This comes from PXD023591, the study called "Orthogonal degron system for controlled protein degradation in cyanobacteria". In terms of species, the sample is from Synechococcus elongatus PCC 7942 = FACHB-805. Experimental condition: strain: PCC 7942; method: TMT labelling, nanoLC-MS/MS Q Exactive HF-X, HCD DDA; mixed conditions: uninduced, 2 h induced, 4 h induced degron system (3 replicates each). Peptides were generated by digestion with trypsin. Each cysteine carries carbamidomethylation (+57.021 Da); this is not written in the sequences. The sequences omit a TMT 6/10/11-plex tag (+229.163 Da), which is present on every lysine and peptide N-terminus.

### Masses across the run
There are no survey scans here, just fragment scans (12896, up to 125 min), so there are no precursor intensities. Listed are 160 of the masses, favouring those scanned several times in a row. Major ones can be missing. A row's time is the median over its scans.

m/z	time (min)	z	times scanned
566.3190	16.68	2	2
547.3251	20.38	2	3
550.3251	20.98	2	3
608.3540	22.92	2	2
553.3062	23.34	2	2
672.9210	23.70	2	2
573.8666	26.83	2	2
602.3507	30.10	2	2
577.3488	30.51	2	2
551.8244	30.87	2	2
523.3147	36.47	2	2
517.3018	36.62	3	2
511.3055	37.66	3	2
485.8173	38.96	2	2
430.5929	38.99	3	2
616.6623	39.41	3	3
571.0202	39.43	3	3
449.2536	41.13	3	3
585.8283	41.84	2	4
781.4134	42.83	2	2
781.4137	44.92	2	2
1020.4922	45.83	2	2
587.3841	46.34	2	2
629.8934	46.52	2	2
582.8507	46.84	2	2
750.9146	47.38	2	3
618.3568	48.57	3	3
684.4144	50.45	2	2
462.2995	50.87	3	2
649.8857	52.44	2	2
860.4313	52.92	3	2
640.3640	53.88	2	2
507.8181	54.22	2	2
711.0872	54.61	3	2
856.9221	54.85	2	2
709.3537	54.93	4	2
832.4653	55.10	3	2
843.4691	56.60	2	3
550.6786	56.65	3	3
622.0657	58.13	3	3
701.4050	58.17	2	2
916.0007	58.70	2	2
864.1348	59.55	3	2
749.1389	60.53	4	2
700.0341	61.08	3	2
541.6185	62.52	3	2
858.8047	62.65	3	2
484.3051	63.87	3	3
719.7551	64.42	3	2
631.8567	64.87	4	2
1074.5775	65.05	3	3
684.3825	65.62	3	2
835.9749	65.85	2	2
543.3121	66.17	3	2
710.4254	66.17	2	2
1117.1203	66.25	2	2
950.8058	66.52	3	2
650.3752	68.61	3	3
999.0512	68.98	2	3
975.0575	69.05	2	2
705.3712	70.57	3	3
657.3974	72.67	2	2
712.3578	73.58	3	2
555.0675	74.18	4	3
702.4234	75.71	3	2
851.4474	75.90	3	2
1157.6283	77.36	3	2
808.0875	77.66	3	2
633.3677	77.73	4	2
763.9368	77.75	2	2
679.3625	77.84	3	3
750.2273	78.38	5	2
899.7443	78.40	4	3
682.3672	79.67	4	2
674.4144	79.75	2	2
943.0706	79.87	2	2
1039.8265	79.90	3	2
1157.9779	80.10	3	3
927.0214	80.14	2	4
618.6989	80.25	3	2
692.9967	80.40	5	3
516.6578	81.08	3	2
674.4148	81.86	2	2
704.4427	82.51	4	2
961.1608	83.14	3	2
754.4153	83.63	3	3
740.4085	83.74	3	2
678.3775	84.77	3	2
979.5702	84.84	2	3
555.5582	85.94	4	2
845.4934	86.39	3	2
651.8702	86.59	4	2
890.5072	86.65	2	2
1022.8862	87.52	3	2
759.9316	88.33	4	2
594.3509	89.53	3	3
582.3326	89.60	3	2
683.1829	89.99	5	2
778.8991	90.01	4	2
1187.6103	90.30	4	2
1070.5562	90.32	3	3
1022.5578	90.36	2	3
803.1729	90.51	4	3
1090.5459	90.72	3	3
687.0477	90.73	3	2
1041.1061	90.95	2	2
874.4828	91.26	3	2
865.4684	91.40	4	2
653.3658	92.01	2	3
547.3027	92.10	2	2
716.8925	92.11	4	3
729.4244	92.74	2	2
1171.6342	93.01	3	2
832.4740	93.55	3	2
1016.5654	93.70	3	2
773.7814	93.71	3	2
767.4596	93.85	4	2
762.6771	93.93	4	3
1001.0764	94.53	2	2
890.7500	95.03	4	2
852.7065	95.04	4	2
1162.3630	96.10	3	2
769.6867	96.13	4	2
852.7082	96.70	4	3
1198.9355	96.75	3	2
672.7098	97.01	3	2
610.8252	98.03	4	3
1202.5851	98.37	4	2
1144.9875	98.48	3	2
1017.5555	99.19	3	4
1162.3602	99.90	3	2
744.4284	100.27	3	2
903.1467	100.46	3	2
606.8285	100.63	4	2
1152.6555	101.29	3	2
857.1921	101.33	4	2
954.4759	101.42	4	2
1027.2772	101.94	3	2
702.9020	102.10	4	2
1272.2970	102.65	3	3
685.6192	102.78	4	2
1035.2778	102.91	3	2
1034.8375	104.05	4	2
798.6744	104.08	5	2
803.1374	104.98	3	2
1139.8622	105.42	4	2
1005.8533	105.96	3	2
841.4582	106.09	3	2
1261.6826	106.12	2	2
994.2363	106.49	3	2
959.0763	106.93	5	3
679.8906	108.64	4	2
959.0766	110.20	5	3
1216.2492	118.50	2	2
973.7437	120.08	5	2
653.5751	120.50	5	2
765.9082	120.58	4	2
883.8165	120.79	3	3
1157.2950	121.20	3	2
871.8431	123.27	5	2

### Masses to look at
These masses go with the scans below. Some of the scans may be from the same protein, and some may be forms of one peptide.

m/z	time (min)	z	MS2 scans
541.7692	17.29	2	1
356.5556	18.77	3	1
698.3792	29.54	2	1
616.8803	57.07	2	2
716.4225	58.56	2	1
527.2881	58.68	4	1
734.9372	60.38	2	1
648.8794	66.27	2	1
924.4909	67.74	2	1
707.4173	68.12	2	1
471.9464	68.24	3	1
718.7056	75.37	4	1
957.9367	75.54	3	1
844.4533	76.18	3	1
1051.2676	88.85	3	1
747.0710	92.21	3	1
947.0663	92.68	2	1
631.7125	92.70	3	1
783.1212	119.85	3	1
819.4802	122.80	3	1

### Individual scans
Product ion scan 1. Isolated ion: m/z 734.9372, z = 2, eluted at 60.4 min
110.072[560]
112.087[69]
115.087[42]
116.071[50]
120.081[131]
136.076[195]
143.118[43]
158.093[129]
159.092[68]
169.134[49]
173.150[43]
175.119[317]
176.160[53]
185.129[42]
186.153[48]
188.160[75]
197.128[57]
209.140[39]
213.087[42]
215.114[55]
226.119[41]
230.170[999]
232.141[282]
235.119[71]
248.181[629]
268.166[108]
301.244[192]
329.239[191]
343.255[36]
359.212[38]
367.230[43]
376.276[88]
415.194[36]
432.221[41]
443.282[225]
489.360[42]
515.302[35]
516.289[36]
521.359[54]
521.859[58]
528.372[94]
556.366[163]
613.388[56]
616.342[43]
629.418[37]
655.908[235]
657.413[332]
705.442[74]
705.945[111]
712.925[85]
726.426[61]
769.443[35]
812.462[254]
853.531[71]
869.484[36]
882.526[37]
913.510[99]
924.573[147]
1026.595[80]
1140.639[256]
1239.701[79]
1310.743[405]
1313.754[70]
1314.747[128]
Top hit: VNLTPVAIAEGR, 99%
Protein: Glutathione reductase (Synpcc7942_0842, Q31PZ6)
Peak assignments: y_1 (175.119) | y_2 (232.141) | y_4 (432.221) | y_6 (616.342) | y_8 (812.462) | y_9 (913.510) | y_10 (1026.595) | y_11 (1140.639) | b_1 (329.239) | b_2 (443.282) | b_3 (556.366) | b_4 (657.413) | b_6 (853.531) | b_7 (924.573) | y_1-NH3 (158.093) | y_2-NH3 (215.114) | y_4-NH3 (415.194) | a_1 (301.244) | a_3 (528.372) | a_4 (629.418) | p-NH3++ (726.426) | internal-PVA (268.166) | imm(R-NH3) (112.087) | whole tag (230.170)

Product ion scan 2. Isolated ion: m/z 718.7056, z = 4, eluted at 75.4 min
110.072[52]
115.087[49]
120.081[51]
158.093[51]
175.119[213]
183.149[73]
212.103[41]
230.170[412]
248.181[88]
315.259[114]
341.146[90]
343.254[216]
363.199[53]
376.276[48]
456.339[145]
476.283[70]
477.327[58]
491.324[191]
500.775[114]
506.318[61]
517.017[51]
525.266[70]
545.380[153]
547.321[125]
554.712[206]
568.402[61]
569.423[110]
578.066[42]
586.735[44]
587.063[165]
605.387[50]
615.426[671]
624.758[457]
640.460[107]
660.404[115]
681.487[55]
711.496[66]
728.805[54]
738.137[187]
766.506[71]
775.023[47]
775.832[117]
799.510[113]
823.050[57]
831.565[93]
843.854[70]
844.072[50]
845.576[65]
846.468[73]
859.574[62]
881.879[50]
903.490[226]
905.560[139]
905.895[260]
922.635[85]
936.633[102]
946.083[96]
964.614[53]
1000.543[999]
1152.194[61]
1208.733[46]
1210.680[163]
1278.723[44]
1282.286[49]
Top hit: ILIAAGGRPIKLPIPGGELAITSR, 99%
Protein: Glutathione reductase (Synpcc7942_0842, Q31PZ6)
Peak assignments: y_1 (175.119) | y_3 (363.199) | y_4 (476.283) | y_5 (547.321) | y_6 (660.404) | y_8 (846.468) | y_9 (903.490) | y_10 (1000.543) | y_10++ (500.775) | y_12 (1210.680) | y_16++ (946.083) | y_21++ (1152.194) | y_22++ (1208.733) | y_23+++ (843.854) | b_1 (343.254) | b_2 (456.339) | b_3 (569.423) | b_4 (640.460) | b_5 (711.496) | b_8++ (491.324) | b_11++ (775.023) | b_11+++ (517.017) | b_12++ (831.565) | b_12+++ (554.712) | b_13+++ (587.063) | b_14++ (936.633) | b_14+++ (624.758) | b_18+++ (738.137) | b_19+++ (775.832) | b_20+++ (799.510) | y_1-NH3 (158.093) | b_8-NH3 (964.614) | b_11-NH3++ (766.506) | b_12-NH3++ (823.050) | a_1 (315.259) | internal-PGG (212.103) | internal-PGGE (341.146) | internal-PGGELA (525.266) | internal-PIK (568.402) | internal-PIKL (681.487) | whole tag (230.170)

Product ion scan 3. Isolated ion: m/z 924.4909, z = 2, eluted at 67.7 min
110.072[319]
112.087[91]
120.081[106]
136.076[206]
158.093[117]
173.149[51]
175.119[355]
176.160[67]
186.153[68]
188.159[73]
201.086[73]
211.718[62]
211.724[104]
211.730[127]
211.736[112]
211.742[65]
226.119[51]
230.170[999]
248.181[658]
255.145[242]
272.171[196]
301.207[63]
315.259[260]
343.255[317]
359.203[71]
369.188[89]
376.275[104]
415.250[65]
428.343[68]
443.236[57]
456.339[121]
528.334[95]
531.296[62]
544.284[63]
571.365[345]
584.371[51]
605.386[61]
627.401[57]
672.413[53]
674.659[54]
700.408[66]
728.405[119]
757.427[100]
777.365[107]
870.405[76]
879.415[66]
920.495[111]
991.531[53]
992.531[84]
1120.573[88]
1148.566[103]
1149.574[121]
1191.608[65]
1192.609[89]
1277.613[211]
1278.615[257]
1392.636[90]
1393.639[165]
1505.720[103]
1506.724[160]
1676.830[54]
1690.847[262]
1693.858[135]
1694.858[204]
Top hit: LLDEGYAEAITGNPR, 99%
Protein: Zn-dependent hydrolase (Synpcc7942_0399, Q31R88)
Peak assignments: y_1 (175.119) | y_2 (272.171) | y_4 (443.236) | y_5 (544.284) | y_7 (728.405) | y_11 (1148.566) | y_12 (1277.613) | y_13 (1392.636) | y_14 (1505.720) | b_1 (343.255) | b_2 (456.339) | b_3 (571.365) | b_4 (700.408) | b_5 (757.427) | b_6 (920.495) | b_7 (991.531) | b_8 (1120.573) | b_9 (1191.608) | y_1-NH3 (158.093) | y_2-NH3 (255.145) | y_3-NH3 (369.188) | a_1 (315.259) | a_2 (428.343) | a_4 (672.413) | imm(R-NH3) (112.087) | imm(Y) (136.076) | whole tag (230.170) | y_11 iso1 (1149.574) | b_9 iso1 (1192.609) | y_12 iso1 (1278.615) | y_14 iso1 (1506.724)

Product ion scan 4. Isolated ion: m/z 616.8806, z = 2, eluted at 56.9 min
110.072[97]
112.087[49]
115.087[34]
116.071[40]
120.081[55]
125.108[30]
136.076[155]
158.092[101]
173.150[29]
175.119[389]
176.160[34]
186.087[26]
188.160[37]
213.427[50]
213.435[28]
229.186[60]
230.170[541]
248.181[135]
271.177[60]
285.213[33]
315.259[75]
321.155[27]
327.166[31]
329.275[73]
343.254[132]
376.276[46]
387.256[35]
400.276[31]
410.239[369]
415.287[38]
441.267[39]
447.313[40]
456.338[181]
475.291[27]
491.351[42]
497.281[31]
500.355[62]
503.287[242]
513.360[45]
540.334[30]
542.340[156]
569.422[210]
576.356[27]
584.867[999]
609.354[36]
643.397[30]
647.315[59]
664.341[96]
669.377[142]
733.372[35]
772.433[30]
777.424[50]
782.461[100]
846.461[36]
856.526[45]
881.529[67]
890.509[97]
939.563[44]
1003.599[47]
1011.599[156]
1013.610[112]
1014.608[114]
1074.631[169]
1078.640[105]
Top hit: LIIPTQYR, 99%
Protein: Zn-dependent hydrolase (Synpcc7942_0399, Q31R88)
Peak assignments: y_1 (175.119) | y_5 (664.341) | y_6 (777.424) | y_7 (890.509) | b_1 (343.254) | b_2 (456.338) | b_3 (569.422) | y_1-NH3 (158.092) | y_2-NH3 (321.155) | y_5-NH3 (647.315) | a_1 (315.259) | internal-PTQ (327.166) | imm(R-NH3) (112.087) | imm(Y) (136.076) | whole tag (230.170)
Looks chimeric with: M[Oxidation]QVEIVLR, charge 2, m/z 616.86; its peaks: y_4 (500.355) | b_4 (733.372) | b_5 (846.461) | y_7 (856.526)

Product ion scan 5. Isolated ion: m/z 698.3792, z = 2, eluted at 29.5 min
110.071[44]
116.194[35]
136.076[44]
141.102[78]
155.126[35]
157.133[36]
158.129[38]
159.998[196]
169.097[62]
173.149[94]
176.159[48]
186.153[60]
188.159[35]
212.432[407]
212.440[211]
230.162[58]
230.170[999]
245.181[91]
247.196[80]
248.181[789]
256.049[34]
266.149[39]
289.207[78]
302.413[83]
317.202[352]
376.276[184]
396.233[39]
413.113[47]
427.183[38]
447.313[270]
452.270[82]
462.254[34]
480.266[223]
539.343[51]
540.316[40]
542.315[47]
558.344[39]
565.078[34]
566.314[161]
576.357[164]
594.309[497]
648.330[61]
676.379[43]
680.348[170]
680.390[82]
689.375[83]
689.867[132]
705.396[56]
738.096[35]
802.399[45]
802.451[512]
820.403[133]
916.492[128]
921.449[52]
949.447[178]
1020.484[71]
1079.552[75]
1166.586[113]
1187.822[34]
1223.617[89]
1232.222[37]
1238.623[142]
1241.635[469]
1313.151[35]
Top hit: SYNPEEAK, 99%
Protein: Zn-dependent hydrolase (Synpcc7942_0399, Q31R88)
Peak assignments: y_1 (376.276) | y_2 (447.313) | y_3 (576.357) | y_4 (705.396) | y_5 (802.451) | y_6 (916.492) | y_7 (1079.552) | b_1 (317.202) | b_2 (480.266) | b_3 (594.309) | b_5 (820.403) | b_6 (949.447) | b_7 (1020.484) | y_3-H2O (558.344) | b_2-H2O (462.254) | b_5-H2O (802.399) | a_1 (289.207) | a_2 (452.270) | a_3 (566.314) | a_6 (921.449) | p-H2O++ (689.375) | p-NH3++ (689.867) | internal-PEEA (427.183) | imm(Y) (136.076) | whole tag (230.170)

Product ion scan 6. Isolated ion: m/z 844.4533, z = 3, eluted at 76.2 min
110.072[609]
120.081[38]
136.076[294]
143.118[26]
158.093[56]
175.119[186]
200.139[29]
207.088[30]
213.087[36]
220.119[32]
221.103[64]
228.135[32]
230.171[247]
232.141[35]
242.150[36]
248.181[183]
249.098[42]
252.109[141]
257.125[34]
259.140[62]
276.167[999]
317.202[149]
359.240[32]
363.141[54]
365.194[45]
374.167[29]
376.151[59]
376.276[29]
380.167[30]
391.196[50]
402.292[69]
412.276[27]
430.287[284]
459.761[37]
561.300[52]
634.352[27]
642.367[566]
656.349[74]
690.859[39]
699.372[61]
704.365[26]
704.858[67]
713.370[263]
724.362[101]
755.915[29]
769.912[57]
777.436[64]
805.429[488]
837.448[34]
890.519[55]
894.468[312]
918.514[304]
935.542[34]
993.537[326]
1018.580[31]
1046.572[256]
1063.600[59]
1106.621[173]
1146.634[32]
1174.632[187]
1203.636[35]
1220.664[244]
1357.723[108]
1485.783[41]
Top hit: SLPDYLQQHNIVGIYGIDTR, 99%
Protein: Carbamoyl phosphate synthase small chain (carA, Q31LB7)
Peak assignments: y_1 (175.119) | y_2 (276.167) | y_3 (391.196) | y_5 (561.300) | y_6 (724.362) | y_7 (837.448) | y_8 (894.468) | y_9 (993.537) | y_10 (1106.621) | y_11 (1220.664) | y_12 (1357.723) | y_13 (1485.783) | b_1 (317.202) | b_2 (430.287) | b_4 (642.367) | b_5 (805.429) | b_6 (918.514) | b_7 (1046.572) | b_8 (1174.632) | b_9++ (656.349) | b_10++ (713.370) | b_11++ (769.912) | y_1-NH3 (158.093) | y_2-NH3 (259.140) | y_3-NH3 (374.167) | y_11-NH3 (1203.636) | b_2-H2O (412.276) | b_10-H2O++ (704.365) | b_10-NH3++ (704.858) | a_2 (402.292) | a_5 (777.436) | a_6 (890.519) | a_7 (1018.580) | a_8 (1146.634) | internal-NI-CO (200.139) | internal-PD (213.087) | internal-NI (228.135) | internal-LQ (242.150) | internal-HN (252.109) | internal-QQ (257.125) | internal-HNI (365.194) | internal-PDY (376.151) | internal-QHN (380.167) | imm(H) (110.072) | imm(Y) (136.076) | whole tag (230.171)

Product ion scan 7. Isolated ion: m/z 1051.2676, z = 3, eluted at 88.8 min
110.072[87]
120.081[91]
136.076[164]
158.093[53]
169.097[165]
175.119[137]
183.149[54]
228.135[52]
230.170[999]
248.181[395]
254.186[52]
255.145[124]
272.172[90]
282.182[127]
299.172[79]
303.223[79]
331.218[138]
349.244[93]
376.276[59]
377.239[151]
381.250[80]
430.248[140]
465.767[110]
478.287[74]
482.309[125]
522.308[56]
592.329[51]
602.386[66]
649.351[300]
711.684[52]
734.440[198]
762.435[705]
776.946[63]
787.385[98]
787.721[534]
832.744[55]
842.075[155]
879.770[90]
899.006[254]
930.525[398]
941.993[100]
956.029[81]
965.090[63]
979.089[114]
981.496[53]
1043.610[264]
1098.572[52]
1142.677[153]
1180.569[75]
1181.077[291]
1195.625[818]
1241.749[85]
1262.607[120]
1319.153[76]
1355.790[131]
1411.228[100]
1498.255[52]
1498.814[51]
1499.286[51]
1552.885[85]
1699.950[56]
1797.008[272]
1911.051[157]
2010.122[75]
Top hit: FTGGGLPAIVVNPFKPGGCTAGLPLPR, 99%
Protein: Zn-dependent hydrolase (Synpcc7942_0399, Q31R88)
Peak assignments: y_1 (175.119) | y_2 (272.172) | y_4 (482.309) | y_11 (1098.572) | y_12 (1195.625) | y_13 (1552.885) | y_13++ (776.946) | y_14 (1699.950) | y_15 (1797.008) | y_15++ (899.006) | y_16 (1911.051) | y_16++ (956.029) | y_17 (2010.122) | b_1 (377.239) | b_2 (478.287) | b_4 (592.329) | b_5 (649.351) | b_6 (762.435) | b_8 (930.525) | b_9 (1043.610) | b_10 (1142.677) | b_11 (1241.749) | b_12 (1355.790) | b_15++ (979.089) | y_1-NH3 (158.093) | y_2-NH3 (255.145) | a_1 (349.244) | a_6 (734.440) | internal-PA (169.097) | internal-GGL (228.135) | internal-LPA (282.182) | internal-PAIV (381.250) | internal-PFK (602.386) | imm(F) (120.081) | whole tag (230.170)

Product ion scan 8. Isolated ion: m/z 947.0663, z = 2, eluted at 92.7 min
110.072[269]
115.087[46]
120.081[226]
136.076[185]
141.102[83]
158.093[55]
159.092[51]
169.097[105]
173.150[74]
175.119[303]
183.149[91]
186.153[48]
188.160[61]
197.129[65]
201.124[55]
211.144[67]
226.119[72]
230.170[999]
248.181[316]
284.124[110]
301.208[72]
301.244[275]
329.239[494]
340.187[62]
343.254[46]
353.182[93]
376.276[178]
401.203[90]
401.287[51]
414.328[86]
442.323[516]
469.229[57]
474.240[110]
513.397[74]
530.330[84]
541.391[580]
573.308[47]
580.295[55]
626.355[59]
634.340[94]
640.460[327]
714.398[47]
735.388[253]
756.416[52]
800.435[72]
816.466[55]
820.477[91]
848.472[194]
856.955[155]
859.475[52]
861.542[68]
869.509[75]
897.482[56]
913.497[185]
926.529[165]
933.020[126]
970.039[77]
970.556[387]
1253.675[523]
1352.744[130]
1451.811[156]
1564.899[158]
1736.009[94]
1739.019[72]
Top hit: VIVVPADTPIEEILR, 99%
Protein: Carbamoyl phosphate synthase small chain (carA, Q31LB7)
Peak assignments: y_1 (175.119) | y_3 (401.287) | y_4 (530.330) | y_7 (869.509) | y_8 (970.556) | y_11 (1253.675) | y_12 (1352.744) | y_13 (1451.811) | y_14 (1564.899) | b_1 (329.239) | b_2 (442.323) | b_3 (541.391) | b_4 (640.460) | y_1-NH3 (158.093) | a_1 (301.244) | a_2 (414.328) | a_3 (513.397) | internal-PA-CO (141.102) | internal-PA (169.097) | internal-PI-CO (183.149) | internal-VP (197.129) | internal-PI (211.144) | internal-PAD (284.124) | internal-PIE (340.187) | internal-PIEE (469.229) | whole tag (230.170)

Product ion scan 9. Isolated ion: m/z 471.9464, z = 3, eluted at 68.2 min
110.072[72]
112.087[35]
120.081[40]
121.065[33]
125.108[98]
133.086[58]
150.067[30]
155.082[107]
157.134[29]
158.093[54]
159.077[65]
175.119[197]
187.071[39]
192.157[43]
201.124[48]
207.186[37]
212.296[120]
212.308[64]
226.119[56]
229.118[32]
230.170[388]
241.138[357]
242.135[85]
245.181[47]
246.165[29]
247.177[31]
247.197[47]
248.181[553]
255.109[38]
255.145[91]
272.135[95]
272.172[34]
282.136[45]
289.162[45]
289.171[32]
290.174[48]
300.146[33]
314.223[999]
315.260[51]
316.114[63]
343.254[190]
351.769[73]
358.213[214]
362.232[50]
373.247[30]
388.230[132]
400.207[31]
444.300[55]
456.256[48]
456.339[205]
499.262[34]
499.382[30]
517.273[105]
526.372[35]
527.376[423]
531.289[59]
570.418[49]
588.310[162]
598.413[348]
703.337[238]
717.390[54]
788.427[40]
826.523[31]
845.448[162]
Top hit: LIAAIDAEVNR, 99%
Protein: Glutathione reductase (Synpcc7942_0842, Q31PZ6)
Peak assignments: y_1 (175.119) | y_2 (289.162) | y_3 (388.230) | y_4 (517.273) | y_5 (588.310) | y_6 (703.337) | b_1 (343.254) | b_2 (456.339) | b_3 (527.376) | b_4 (598.413) | b_6 (826.523) | y_1-NH3 (158.093) | y_2-NH3 (272.135) | y_4-H2O (499.262) | a_1 (315.260) | a_3 (499.382) | a_4 (570.418) | internal-DAE (316.114) | imm(R-NH3) (112.087) | whole tag (230.170)

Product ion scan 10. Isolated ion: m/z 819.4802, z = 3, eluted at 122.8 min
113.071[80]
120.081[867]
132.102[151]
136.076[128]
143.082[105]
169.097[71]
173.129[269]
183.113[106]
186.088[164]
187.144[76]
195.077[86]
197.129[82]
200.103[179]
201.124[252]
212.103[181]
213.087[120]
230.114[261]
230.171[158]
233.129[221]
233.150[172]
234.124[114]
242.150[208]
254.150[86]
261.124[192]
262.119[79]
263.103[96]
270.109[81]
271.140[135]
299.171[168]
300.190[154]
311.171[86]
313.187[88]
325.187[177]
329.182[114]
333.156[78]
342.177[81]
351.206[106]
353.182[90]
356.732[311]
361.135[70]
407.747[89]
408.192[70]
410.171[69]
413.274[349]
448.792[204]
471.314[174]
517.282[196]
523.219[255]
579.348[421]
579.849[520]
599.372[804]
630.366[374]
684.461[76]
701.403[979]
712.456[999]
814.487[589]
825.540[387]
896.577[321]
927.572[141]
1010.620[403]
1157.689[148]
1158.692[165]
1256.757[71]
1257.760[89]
Top hit: AGLQLLANFVTQVAAAQLQTVA, 90%
Protein: Imidazole glycerol phosphate synthase subunit HisH (hisH, Q31N58)
Peak assignments: b_3 (471.314) | b_4 (599.372) | b_5 (712.456) | b_6 (825.540) | b_7 (896.577) | b_8 (1010.620) | b_9 (1157.689) | b_10 (1256.757) | a_5 (684.461) | internal-VAA (242.150) | internal-AAQ (271.140) | internal-GLQ (299.171) | internal-VTQ-H2O (311.171) | internal-AQL (313.187) | internal-VTQ (329.182) | internal-ANF (333.156) | internal-AAAQ (342.177) | imm(F) (120.081) | whole tag (230.171) | b_9 iso1 (1158.692) | b_10 iso1 (1257.760)
Looks chimeric with: EASLALLSSADATVAAPYFDFLIQGMETI, charge 4, m/z 819.18; its peaks: y_1 (132.102) | y_2 (233.150) | b_3 (517.282) | b_4 (630.366) | b_5 (701.403) | b_6 (814.487) | b_7 (927.572)

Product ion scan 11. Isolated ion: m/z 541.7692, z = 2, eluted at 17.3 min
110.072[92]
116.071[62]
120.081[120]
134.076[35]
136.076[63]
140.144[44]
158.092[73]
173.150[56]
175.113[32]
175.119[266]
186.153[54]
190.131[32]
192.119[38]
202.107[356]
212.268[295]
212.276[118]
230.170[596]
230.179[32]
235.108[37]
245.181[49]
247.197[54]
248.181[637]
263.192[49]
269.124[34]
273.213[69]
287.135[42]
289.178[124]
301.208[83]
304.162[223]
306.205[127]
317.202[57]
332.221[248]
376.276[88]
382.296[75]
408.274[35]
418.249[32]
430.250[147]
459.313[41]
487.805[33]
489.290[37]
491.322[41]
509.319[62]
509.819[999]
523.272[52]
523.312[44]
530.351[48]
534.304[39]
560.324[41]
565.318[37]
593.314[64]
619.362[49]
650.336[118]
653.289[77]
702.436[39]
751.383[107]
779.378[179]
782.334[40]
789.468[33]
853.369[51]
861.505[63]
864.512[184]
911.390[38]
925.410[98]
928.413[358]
Top hit: AEYGEER, 99%
Protein: Glutathione reductase (Synpcc7942_0842, Q31PZ6)
Peak assignments: y_1 (175.119) | y_2 (304.162) | y_5 (653.289) | y_6 (782.334) | b_1 (301.208) | b_2 (430.250) | b_3 (593.314) | b_4 (650.336) | b_5 (779.378) | y_1-NH3 (158.092) | y_2-NH3 (287.135) | a_1 (273.213) | a_3 (565.318) | a_5 (751.383) | imm(Y) (136.076) | whole tag (230.170)

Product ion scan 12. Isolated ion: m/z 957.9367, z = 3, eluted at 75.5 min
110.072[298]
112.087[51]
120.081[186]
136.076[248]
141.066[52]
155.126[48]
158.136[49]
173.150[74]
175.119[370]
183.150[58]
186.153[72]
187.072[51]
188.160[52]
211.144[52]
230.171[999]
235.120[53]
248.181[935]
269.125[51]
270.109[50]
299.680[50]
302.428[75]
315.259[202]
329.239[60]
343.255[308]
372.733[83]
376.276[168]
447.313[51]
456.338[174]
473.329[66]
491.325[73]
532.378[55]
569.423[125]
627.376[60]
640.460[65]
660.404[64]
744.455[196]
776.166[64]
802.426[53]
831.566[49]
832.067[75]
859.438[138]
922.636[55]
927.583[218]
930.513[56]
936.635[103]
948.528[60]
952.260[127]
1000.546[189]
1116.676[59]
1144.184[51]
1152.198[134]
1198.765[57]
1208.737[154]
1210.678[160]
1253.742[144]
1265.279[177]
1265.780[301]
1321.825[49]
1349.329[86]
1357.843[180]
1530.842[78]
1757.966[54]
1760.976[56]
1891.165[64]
The same neutral mass as scan 2, at another charge and at about the same time. Recurring here: scan 2's b_12++, b_14++, y_1, y_6, y_10, y_12, y_21++ and y_22++.
Top hit: ILIAAGGRPIKLPIPGGELAITSR, 90%
Protein: Glutathione reductase (Synpcc7942_0842, Q31PZ6)
Peak assignments: y_1 (175.119) | y_6 (660.404) | y_10 (1000.546) | y_12 (1210.678) | y_16 (1891.165) | y_20++ (1116.676) | y_21++ (1152.198) | y_22++ (1208.737) | y_23++ (1265.279) | b_1 (343.255) | b_2 (456.338) | b_3 (569.423) | b_4 (640.460) | b_8++ (491.325) | b_12++ (831.566) | b_14++ (936.635) | b_20++ (1198.765) | a_1 (315.259) | p-NH3+++ (952.260) | imm(R-NH3) (112.087) | whole tag (230.171) | b_12++ iso1 (832.067) | y_23++ iso1 (1265.780)

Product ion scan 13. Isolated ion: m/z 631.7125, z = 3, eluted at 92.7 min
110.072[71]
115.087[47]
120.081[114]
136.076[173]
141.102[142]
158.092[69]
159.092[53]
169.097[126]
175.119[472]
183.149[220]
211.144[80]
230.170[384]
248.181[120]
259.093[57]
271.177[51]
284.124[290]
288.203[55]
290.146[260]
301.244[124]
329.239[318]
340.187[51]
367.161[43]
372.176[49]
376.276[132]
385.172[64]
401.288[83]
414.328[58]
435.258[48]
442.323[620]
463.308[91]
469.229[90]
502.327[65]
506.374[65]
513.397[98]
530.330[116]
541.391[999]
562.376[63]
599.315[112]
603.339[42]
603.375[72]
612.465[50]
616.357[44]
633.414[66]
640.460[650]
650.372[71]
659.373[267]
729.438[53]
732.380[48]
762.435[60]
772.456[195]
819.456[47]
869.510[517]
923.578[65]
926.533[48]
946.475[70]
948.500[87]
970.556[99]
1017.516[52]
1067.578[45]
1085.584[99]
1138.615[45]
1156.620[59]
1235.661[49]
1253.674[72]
The same neutral mass as scan 8, in a different charge state and at about the same time. Shared peaks include scan 8's b_3, b_4, y_1, y_3, y_4, y_7, y_8 and y_11.
Top hit: VIVVPADTPIEEILR, 99%
Protein: Carbamoyl phosphate synthase small chain (carA, Q31LB7)
Peak assignments: y_1 (175.119) | y_2 (288.203) | y_3 (401.288) | y_4 (530.330) | y_5 (659.373) | y_6 (772.456) | y_7 (869.510) | y_7++ (435.258) | y_8 (970.556) | y_9 (1085.584) | y_10 (1156.620) | y_11 (1253.674) | b_1 (329.239) | b_2 (442.323) | b_3 (541.391) | b_4 (640.460) | b_7 (923.578) | y_1-NH3 (158.092) | y_2-NH3 (271.177) | y_9-H2O (1067.578) | y_10-H2O (1138.615) | y_11-H2O (1235.661) | a_1 (301.244) | a_2 (414.328) | a_3 (513.397) | a_4 (612.465) | internal-PA-CO (141.102) | internal-PA (169.097) | internal-PI-CO (183.149) | internal-PI (211.144) | internal-EE (259.093) | internal-PAD (284.124) | internal-PIE (340.187) | internal-IEE (372.176) | internal-PADT (385.172) | internal-PIEE (469.229) | whole tag (230.170)

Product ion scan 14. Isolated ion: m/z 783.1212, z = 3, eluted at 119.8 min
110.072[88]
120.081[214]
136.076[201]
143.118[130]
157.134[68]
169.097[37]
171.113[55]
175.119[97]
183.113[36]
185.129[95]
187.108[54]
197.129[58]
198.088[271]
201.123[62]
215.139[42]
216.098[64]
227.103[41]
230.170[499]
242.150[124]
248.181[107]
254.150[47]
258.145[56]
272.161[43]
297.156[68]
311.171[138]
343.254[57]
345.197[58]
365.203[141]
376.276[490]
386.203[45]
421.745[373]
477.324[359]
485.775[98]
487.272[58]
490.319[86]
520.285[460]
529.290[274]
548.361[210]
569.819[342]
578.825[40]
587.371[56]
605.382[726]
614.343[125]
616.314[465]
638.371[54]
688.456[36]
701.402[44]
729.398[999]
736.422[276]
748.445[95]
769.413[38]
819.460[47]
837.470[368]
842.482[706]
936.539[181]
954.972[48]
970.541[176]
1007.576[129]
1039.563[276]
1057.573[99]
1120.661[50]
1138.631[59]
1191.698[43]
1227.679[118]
Top hit: DAAEIIQSVAIAVTMGATK, 99%
Protein: Glutathione reductase (Synpcc7942_0842, Q31PZ6)
Peak assignments: y_1 (376.276) | y_2 (477.324) | y_3 (548.361) | y_4 (605.382) | y_5 (736.422) | y_6 (837.470) | y_7 (936.539) | y_8 (1007.576) | y_9 (1120.661) | y_10 (1191.698) | b_1 (345.197) | b_3 (487.272) | b_4 (616.314) | b_5 (729.398) | b_6 (842.482) | b_7 (970.541) | b_8 (1057.573) | b_10 (1227.679) | y_4-H2O (587.371) | y_6-H2O (819.460) | b_8-H2O (1039.563) | b_9-H2O (1138.631) | a_5 (701.402) | internal-VA-CO (143.118) | internal-AI-CO (157.134) | internal-SV-H2O (169.097) | internal-VA (171.113) | internal-VT-H2O (183.113) | internal-AI (185.129) | internal-SV (187.108) | internal-QS-H2O (198.088) | internal-VT (201.123) | internal-QS (216.098) | internal-IQ (242.150) | internal-AVT-H2O (254.150) | internal-SVA (258.145) | internal-AVT (272.161) | internal-QSVA (386.203) | whole tag (230.170)

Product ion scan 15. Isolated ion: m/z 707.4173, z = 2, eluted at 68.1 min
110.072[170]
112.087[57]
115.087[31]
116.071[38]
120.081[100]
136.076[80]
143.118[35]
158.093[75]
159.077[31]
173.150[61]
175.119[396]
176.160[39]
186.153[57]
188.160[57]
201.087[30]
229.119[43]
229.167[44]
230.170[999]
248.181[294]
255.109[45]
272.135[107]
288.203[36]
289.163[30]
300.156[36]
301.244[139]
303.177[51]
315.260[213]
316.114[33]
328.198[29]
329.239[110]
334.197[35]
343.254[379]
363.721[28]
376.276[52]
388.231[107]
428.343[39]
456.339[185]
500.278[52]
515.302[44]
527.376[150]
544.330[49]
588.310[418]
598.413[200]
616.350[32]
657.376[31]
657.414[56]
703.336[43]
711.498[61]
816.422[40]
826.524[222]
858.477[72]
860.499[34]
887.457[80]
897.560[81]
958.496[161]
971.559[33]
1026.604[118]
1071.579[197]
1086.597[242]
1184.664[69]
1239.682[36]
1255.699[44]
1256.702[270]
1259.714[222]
The same neutral mass as scan 9, at another charge and at about the same time. The peaks in common include scan 9's b_3, b_4, b_6, y_1, y_2, y_3, y_5 and y_6.
Top hit: LIAAIDAEVNR, 99%
Protein: Glutathione reductase (Synpcc7942_0842, Q31PZ6)
Peak assignments: y_1 (175.119) | y_2 (289.163) | y_3 (388.231) | y_5 (588.310) | y_6 (703.336) | y_7 (816.422) | y_8 (887.457) | y_9 (958.496) | y_10 (1071.579) | b_1 (343.254) | b_2 (456.339) | b_3 (527.376) | b_4 (598.413) | b_5 (711.498) | b_6 (826.524) | b_7 (897.560) | b_8 (1026.604) | y_1-NH3 (158.093) | y_2-NH3 (272.135) | a_1 (315.260) | a_2 (428.343) | internal-AE (201.087) | internal-ID (229.119) | internal-AID (300.156) | internal-DAE (316.114) | imm(R-NH3) (112.087) | whole tag (230.170)
Looks chimeric with: VGETIEIVGLR, charge 2, m/z 707.93; its peaks: y_2 (288.203) | b_3 (515.302) | b_4 (616.350) | b_6 (858.477) | b_7 (971.559)

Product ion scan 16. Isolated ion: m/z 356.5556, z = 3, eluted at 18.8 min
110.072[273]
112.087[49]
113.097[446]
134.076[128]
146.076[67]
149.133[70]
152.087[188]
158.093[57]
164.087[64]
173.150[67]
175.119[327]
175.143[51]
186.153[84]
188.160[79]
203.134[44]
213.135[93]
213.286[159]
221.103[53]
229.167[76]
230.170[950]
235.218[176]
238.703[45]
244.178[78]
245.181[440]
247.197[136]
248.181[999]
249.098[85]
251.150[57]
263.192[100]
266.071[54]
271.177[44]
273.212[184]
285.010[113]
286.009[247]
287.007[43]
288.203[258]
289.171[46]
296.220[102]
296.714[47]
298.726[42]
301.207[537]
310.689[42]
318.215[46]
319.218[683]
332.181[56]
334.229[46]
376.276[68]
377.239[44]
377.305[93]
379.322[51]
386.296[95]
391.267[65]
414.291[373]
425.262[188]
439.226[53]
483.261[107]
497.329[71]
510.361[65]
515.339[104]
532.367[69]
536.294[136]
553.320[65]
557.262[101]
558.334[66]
Top hit: ALTQHLR, 99%
Protein: Carbamoyl phosphate synthase small chain (carA, Q31LB7)
Peak assignments: y_1 (175.119) | y_2 (288.203) | y_3 (425.262) | y_3++ (213.135) | y_4 (553.320) | b_1 (301.207) | b_2 (414.291) | b_3 (515.339) | y_1-NH3 (158.093) | y_2-NH3 (271.177) | y_4-NH3 (536.294) | b_3-H2O (497.329) | a_1 (273.212) | a_2 (386.296) | imm(H) (110.072) | imm(R-NH3) (112.087) | whole tag (230.170)

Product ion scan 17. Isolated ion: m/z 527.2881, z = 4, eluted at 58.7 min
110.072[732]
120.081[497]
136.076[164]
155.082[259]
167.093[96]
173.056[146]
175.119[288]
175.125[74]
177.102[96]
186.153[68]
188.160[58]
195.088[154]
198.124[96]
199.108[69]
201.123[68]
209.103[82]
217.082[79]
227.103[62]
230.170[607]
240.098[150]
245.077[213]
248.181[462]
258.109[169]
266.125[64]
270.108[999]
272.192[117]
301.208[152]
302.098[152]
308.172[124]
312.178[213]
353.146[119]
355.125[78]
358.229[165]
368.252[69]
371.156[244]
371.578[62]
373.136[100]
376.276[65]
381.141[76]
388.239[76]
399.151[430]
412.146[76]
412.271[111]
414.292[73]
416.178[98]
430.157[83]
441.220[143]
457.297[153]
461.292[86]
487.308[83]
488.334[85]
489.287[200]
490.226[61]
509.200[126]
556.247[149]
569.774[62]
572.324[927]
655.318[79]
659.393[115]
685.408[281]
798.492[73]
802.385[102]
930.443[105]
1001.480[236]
Top hit: AGVDLILGHAQFVDEHR, 99%
Protein: Glutathione reductase (Synpcc7942_0842, Q31PZ6)
Peak assignments: y_1 (175.119) | y_2 (312.178) | y_3 (441.220) | y_4 (556.247) | y_5 (655.318) | y_6 (802.385) | y_7 (930.443) | y_8 (1001.480) | y_9++ (569.774) | b_1 (301.208) | b_2 (358.229) | b_3 (457.297) | b_4 (572.324) | b_5 (685.408) | b_6 (798.492) | internal-GHA (266.125) | internal-LGH (308.172) | imm(H) (110.072) | imm(F) (120.081) | whole tag (230.170)

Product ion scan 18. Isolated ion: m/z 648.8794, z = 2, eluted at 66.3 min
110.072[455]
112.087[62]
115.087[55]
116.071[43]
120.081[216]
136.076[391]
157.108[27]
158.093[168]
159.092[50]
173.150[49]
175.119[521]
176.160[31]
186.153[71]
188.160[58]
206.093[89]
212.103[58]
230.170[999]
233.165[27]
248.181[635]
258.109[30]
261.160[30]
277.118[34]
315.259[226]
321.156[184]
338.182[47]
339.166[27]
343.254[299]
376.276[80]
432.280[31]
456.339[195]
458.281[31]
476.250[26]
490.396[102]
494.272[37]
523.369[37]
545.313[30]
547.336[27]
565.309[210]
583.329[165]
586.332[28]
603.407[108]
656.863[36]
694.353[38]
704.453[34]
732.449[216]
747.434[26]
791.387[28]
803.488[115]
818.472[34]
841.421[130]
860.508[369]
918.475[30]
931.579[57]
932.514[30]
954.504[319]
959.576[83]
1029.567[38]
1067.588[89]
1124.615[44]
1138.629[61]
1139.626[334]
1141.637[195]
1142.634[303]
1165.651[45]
Top hit: ILFEAGVYR, 99%
Protein: Zn-dependent hydrolase (Synpcc7942_0399, Q31R88)
Peak assignments: y_1 (175.119) | y_2 (338.182) | y_4 (494.272) | y_5 (565.309) | y_6 (694.353) | y_7 (841.421) | y_8 (954.504) | b_1 (343.254) | b_2 (456.339) | b_3 (603.407) | b_4 (732.449) | b_5 (803.488) | b_6 (860.508) | b_7 (959.576) | y_1-H2O (157.108) | y_1-NH3 (158.093) | y_2-NH3 (321.156) | y_6-NH3++ (339.166) | a_1 (315.259) | a_4 (704.453) | a_7 (931.579) | internal-LF-CO (233.165) | internal-EAG (258.109) | internal-LF (261.160) | internal-FE (277.118) | imm(R-NH3) (112.087) | imm(F) (120.081) | imm(Y) (136.076) | whole tag (230.170)

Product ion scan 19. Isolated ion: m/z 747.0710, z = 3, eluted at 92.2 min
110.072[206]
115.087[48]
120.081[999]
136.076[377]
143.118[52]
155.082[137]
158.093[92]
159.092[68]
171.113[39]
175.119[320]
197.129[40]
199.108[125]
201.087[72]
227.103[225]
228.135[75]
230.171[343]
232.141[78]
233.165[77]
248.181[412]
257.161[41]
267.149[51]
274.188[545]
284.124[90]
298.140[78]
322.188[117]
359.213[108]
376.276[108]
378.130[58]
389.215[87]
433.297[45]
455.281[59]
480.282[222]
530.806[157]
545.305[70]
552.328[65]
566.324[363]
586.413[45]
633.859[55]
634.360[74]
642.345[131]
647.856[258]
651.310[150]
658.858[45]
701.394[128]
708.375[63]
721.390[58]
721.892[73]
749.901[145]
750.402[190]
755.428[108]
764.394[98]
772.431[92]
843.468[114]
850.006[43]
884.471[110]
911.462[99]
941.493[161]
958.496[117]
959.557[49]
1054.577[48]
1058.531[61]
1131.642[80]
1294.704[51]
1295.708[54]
Top hit: EPWLEGLNLDAAGVAIEGR, 99%
Protein: Glutathione reductase (Synpcc7942_0842, Q31PZ6)
Peak assignments: y_1 (175.119) | y_2 (232.141) | y_5 (545.305) | y_7 (701.394) | y_8 (772.431) | y_9 (843.468) | y_10 (958.496) | b_1 (359.213) | b_3 (642.345) | b_4 (755.428) | b_5 (884.471) | b_6 (941.493) | b_7 (1054.577) | y_1-NH3 (158.093) | imm(W) (159.092) | whole tag (230.171)

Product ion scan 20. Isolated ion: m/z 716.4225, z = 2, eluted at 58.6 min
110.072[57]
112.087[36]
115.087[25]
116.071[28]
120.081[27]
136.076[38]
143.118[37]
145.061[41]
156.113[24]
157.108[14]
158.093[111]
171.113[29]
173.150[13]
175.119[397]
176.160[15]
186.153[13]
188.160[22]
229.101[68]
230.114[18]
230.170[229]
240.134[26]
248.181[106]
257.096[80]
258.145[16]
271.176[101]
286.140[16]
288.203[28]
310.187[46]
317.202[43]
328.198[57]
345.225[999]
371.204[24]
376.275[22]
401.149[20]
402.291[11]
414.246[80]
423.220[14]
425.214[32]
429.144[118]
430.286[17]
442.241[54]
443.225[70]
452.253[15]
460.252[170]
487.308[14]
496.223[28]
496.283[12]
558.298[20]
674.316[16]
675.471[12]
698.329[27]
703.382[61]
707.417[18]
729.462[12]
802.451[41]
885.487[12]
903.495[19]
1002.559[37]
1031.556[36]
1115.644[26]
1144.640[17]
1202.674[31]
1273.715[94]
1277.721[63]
Top hit: SLGSEVTQIIR, 99%
Protein: Glutathione reductase (Synpcc7942_0842, Q31PZ6)
Peak assignments: y_1 (175.119) | y_2 (288.203) | y_6 (729.462) | y_9 (1002.559) | y_10 (1115.644) | b_1 (317.202) | b_2 (430.286) | b_3 (487.308) | b_5 (703.382) | b_6 (802.451) | b_7 (903.495) | b_8 (1031.556) | b_9 (1144.640) | y_1-H2O (157.108) | y_1-NH3 (158.093) | y_2-NH3 (271.176) | b_7-H2O (885.487) | a_2 (402.291) | p-H2O++ (707.417) | internal-LGS-H2O (240.134) | internal-LGS (258.145) | imm(R-NH3) (112.087) | whole tag (230.170)

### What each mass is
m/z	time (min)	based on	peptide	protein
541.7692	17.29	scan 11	AEYGEER	Glutathione reductase (Q31PZ6)
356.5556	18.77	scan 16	ALTQHLR	carA
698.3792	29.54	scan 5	SYNPEEAK	Zn-dependent hydrolase (Q31R88)
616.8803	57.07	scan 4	LIIPTQYR	Zn-dependent hydrolase (Q31R88)
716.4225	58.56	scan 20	SLGSEVTQIIR	Glutathione reductase (Q31PZ6)
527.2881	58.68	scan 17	AGVDLILGHAQFVDEHR	Glutathione reductase (Q31PZ6)
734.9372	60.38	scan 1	VNLTPVAIAEGR	Glutathione reductase (Q31PZ6)
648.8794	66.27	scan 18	ILFEAGVYR	Zn-dependent hydrolase (Q31R88)
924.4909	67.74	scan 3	LLDEGYAEAITGNPR	Zn-dependent hydrolase (Q31R88)
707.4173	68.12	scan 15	LIAAIDAEVNR	Glutathione reductase (Q31PZ6)
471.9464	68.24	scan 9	LIAAIDAEVNR	Glutathione reductase (Q31PZ6)
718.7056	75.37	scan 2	ILIAAGGRPIKLPIPGGELAITSR	Glutathione reductase (Q31PZ6)
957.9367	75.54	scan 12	ILIAAGGRPIKLPIPGGELAITSR	Glutathione reductase (Q31PZ6)
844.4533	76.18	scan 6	SLPDYLQQHNIVGIYGIDTR	carA
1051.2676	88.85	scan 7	FTGGGLPAIVVNPFKPGGCTAGLPLPR	Zn-dependent hydrolase (Q31R88)
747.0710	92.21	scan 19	EPWLEGLNLDAAGVAIEGR	Glutathione reductase (Q31PZ6)
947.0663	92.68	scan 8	VIVVPADTPIEEILR	carA
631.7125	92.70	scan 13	VIVVPADTPIEEILR	carA
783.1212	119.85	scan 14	DAAEIIQSVAIAVTMGATK	Glutathione reductase (Q31PZ6)
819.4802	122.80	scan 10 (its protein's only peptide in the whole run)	AGLQLLANFVTQVAAAQLQTVA	hisH (rests on one peptide)

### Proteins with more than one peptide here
- Scans 1, 2, 9, 11, 12, 14, 15, 17, 19 and 20: 8 peptides of Glutathione reductase (Synpcc7942_0842, Q31PZ6). These scans cover residues 83-93, 105-121, 134-157, 187-197, 262-280, 305-316, 357-363 and 407-425 of its 446 residues.
- Scans 3, 4, 5, 7 and 18: 5 peptides of Zn-dependent hydrolase (Synpcc7942_0399, Q31R88). These scans cover residues 45-71, 83-106, 176-183 and 193-200 of its 250 residues.
- Scans 6, 8, 13 and 16: 3 peptides of Carbamoyl phosphate synthase small chain (carA, Q31LB7). These scans cover residues 111-137 and 226-240 of its 391 residues.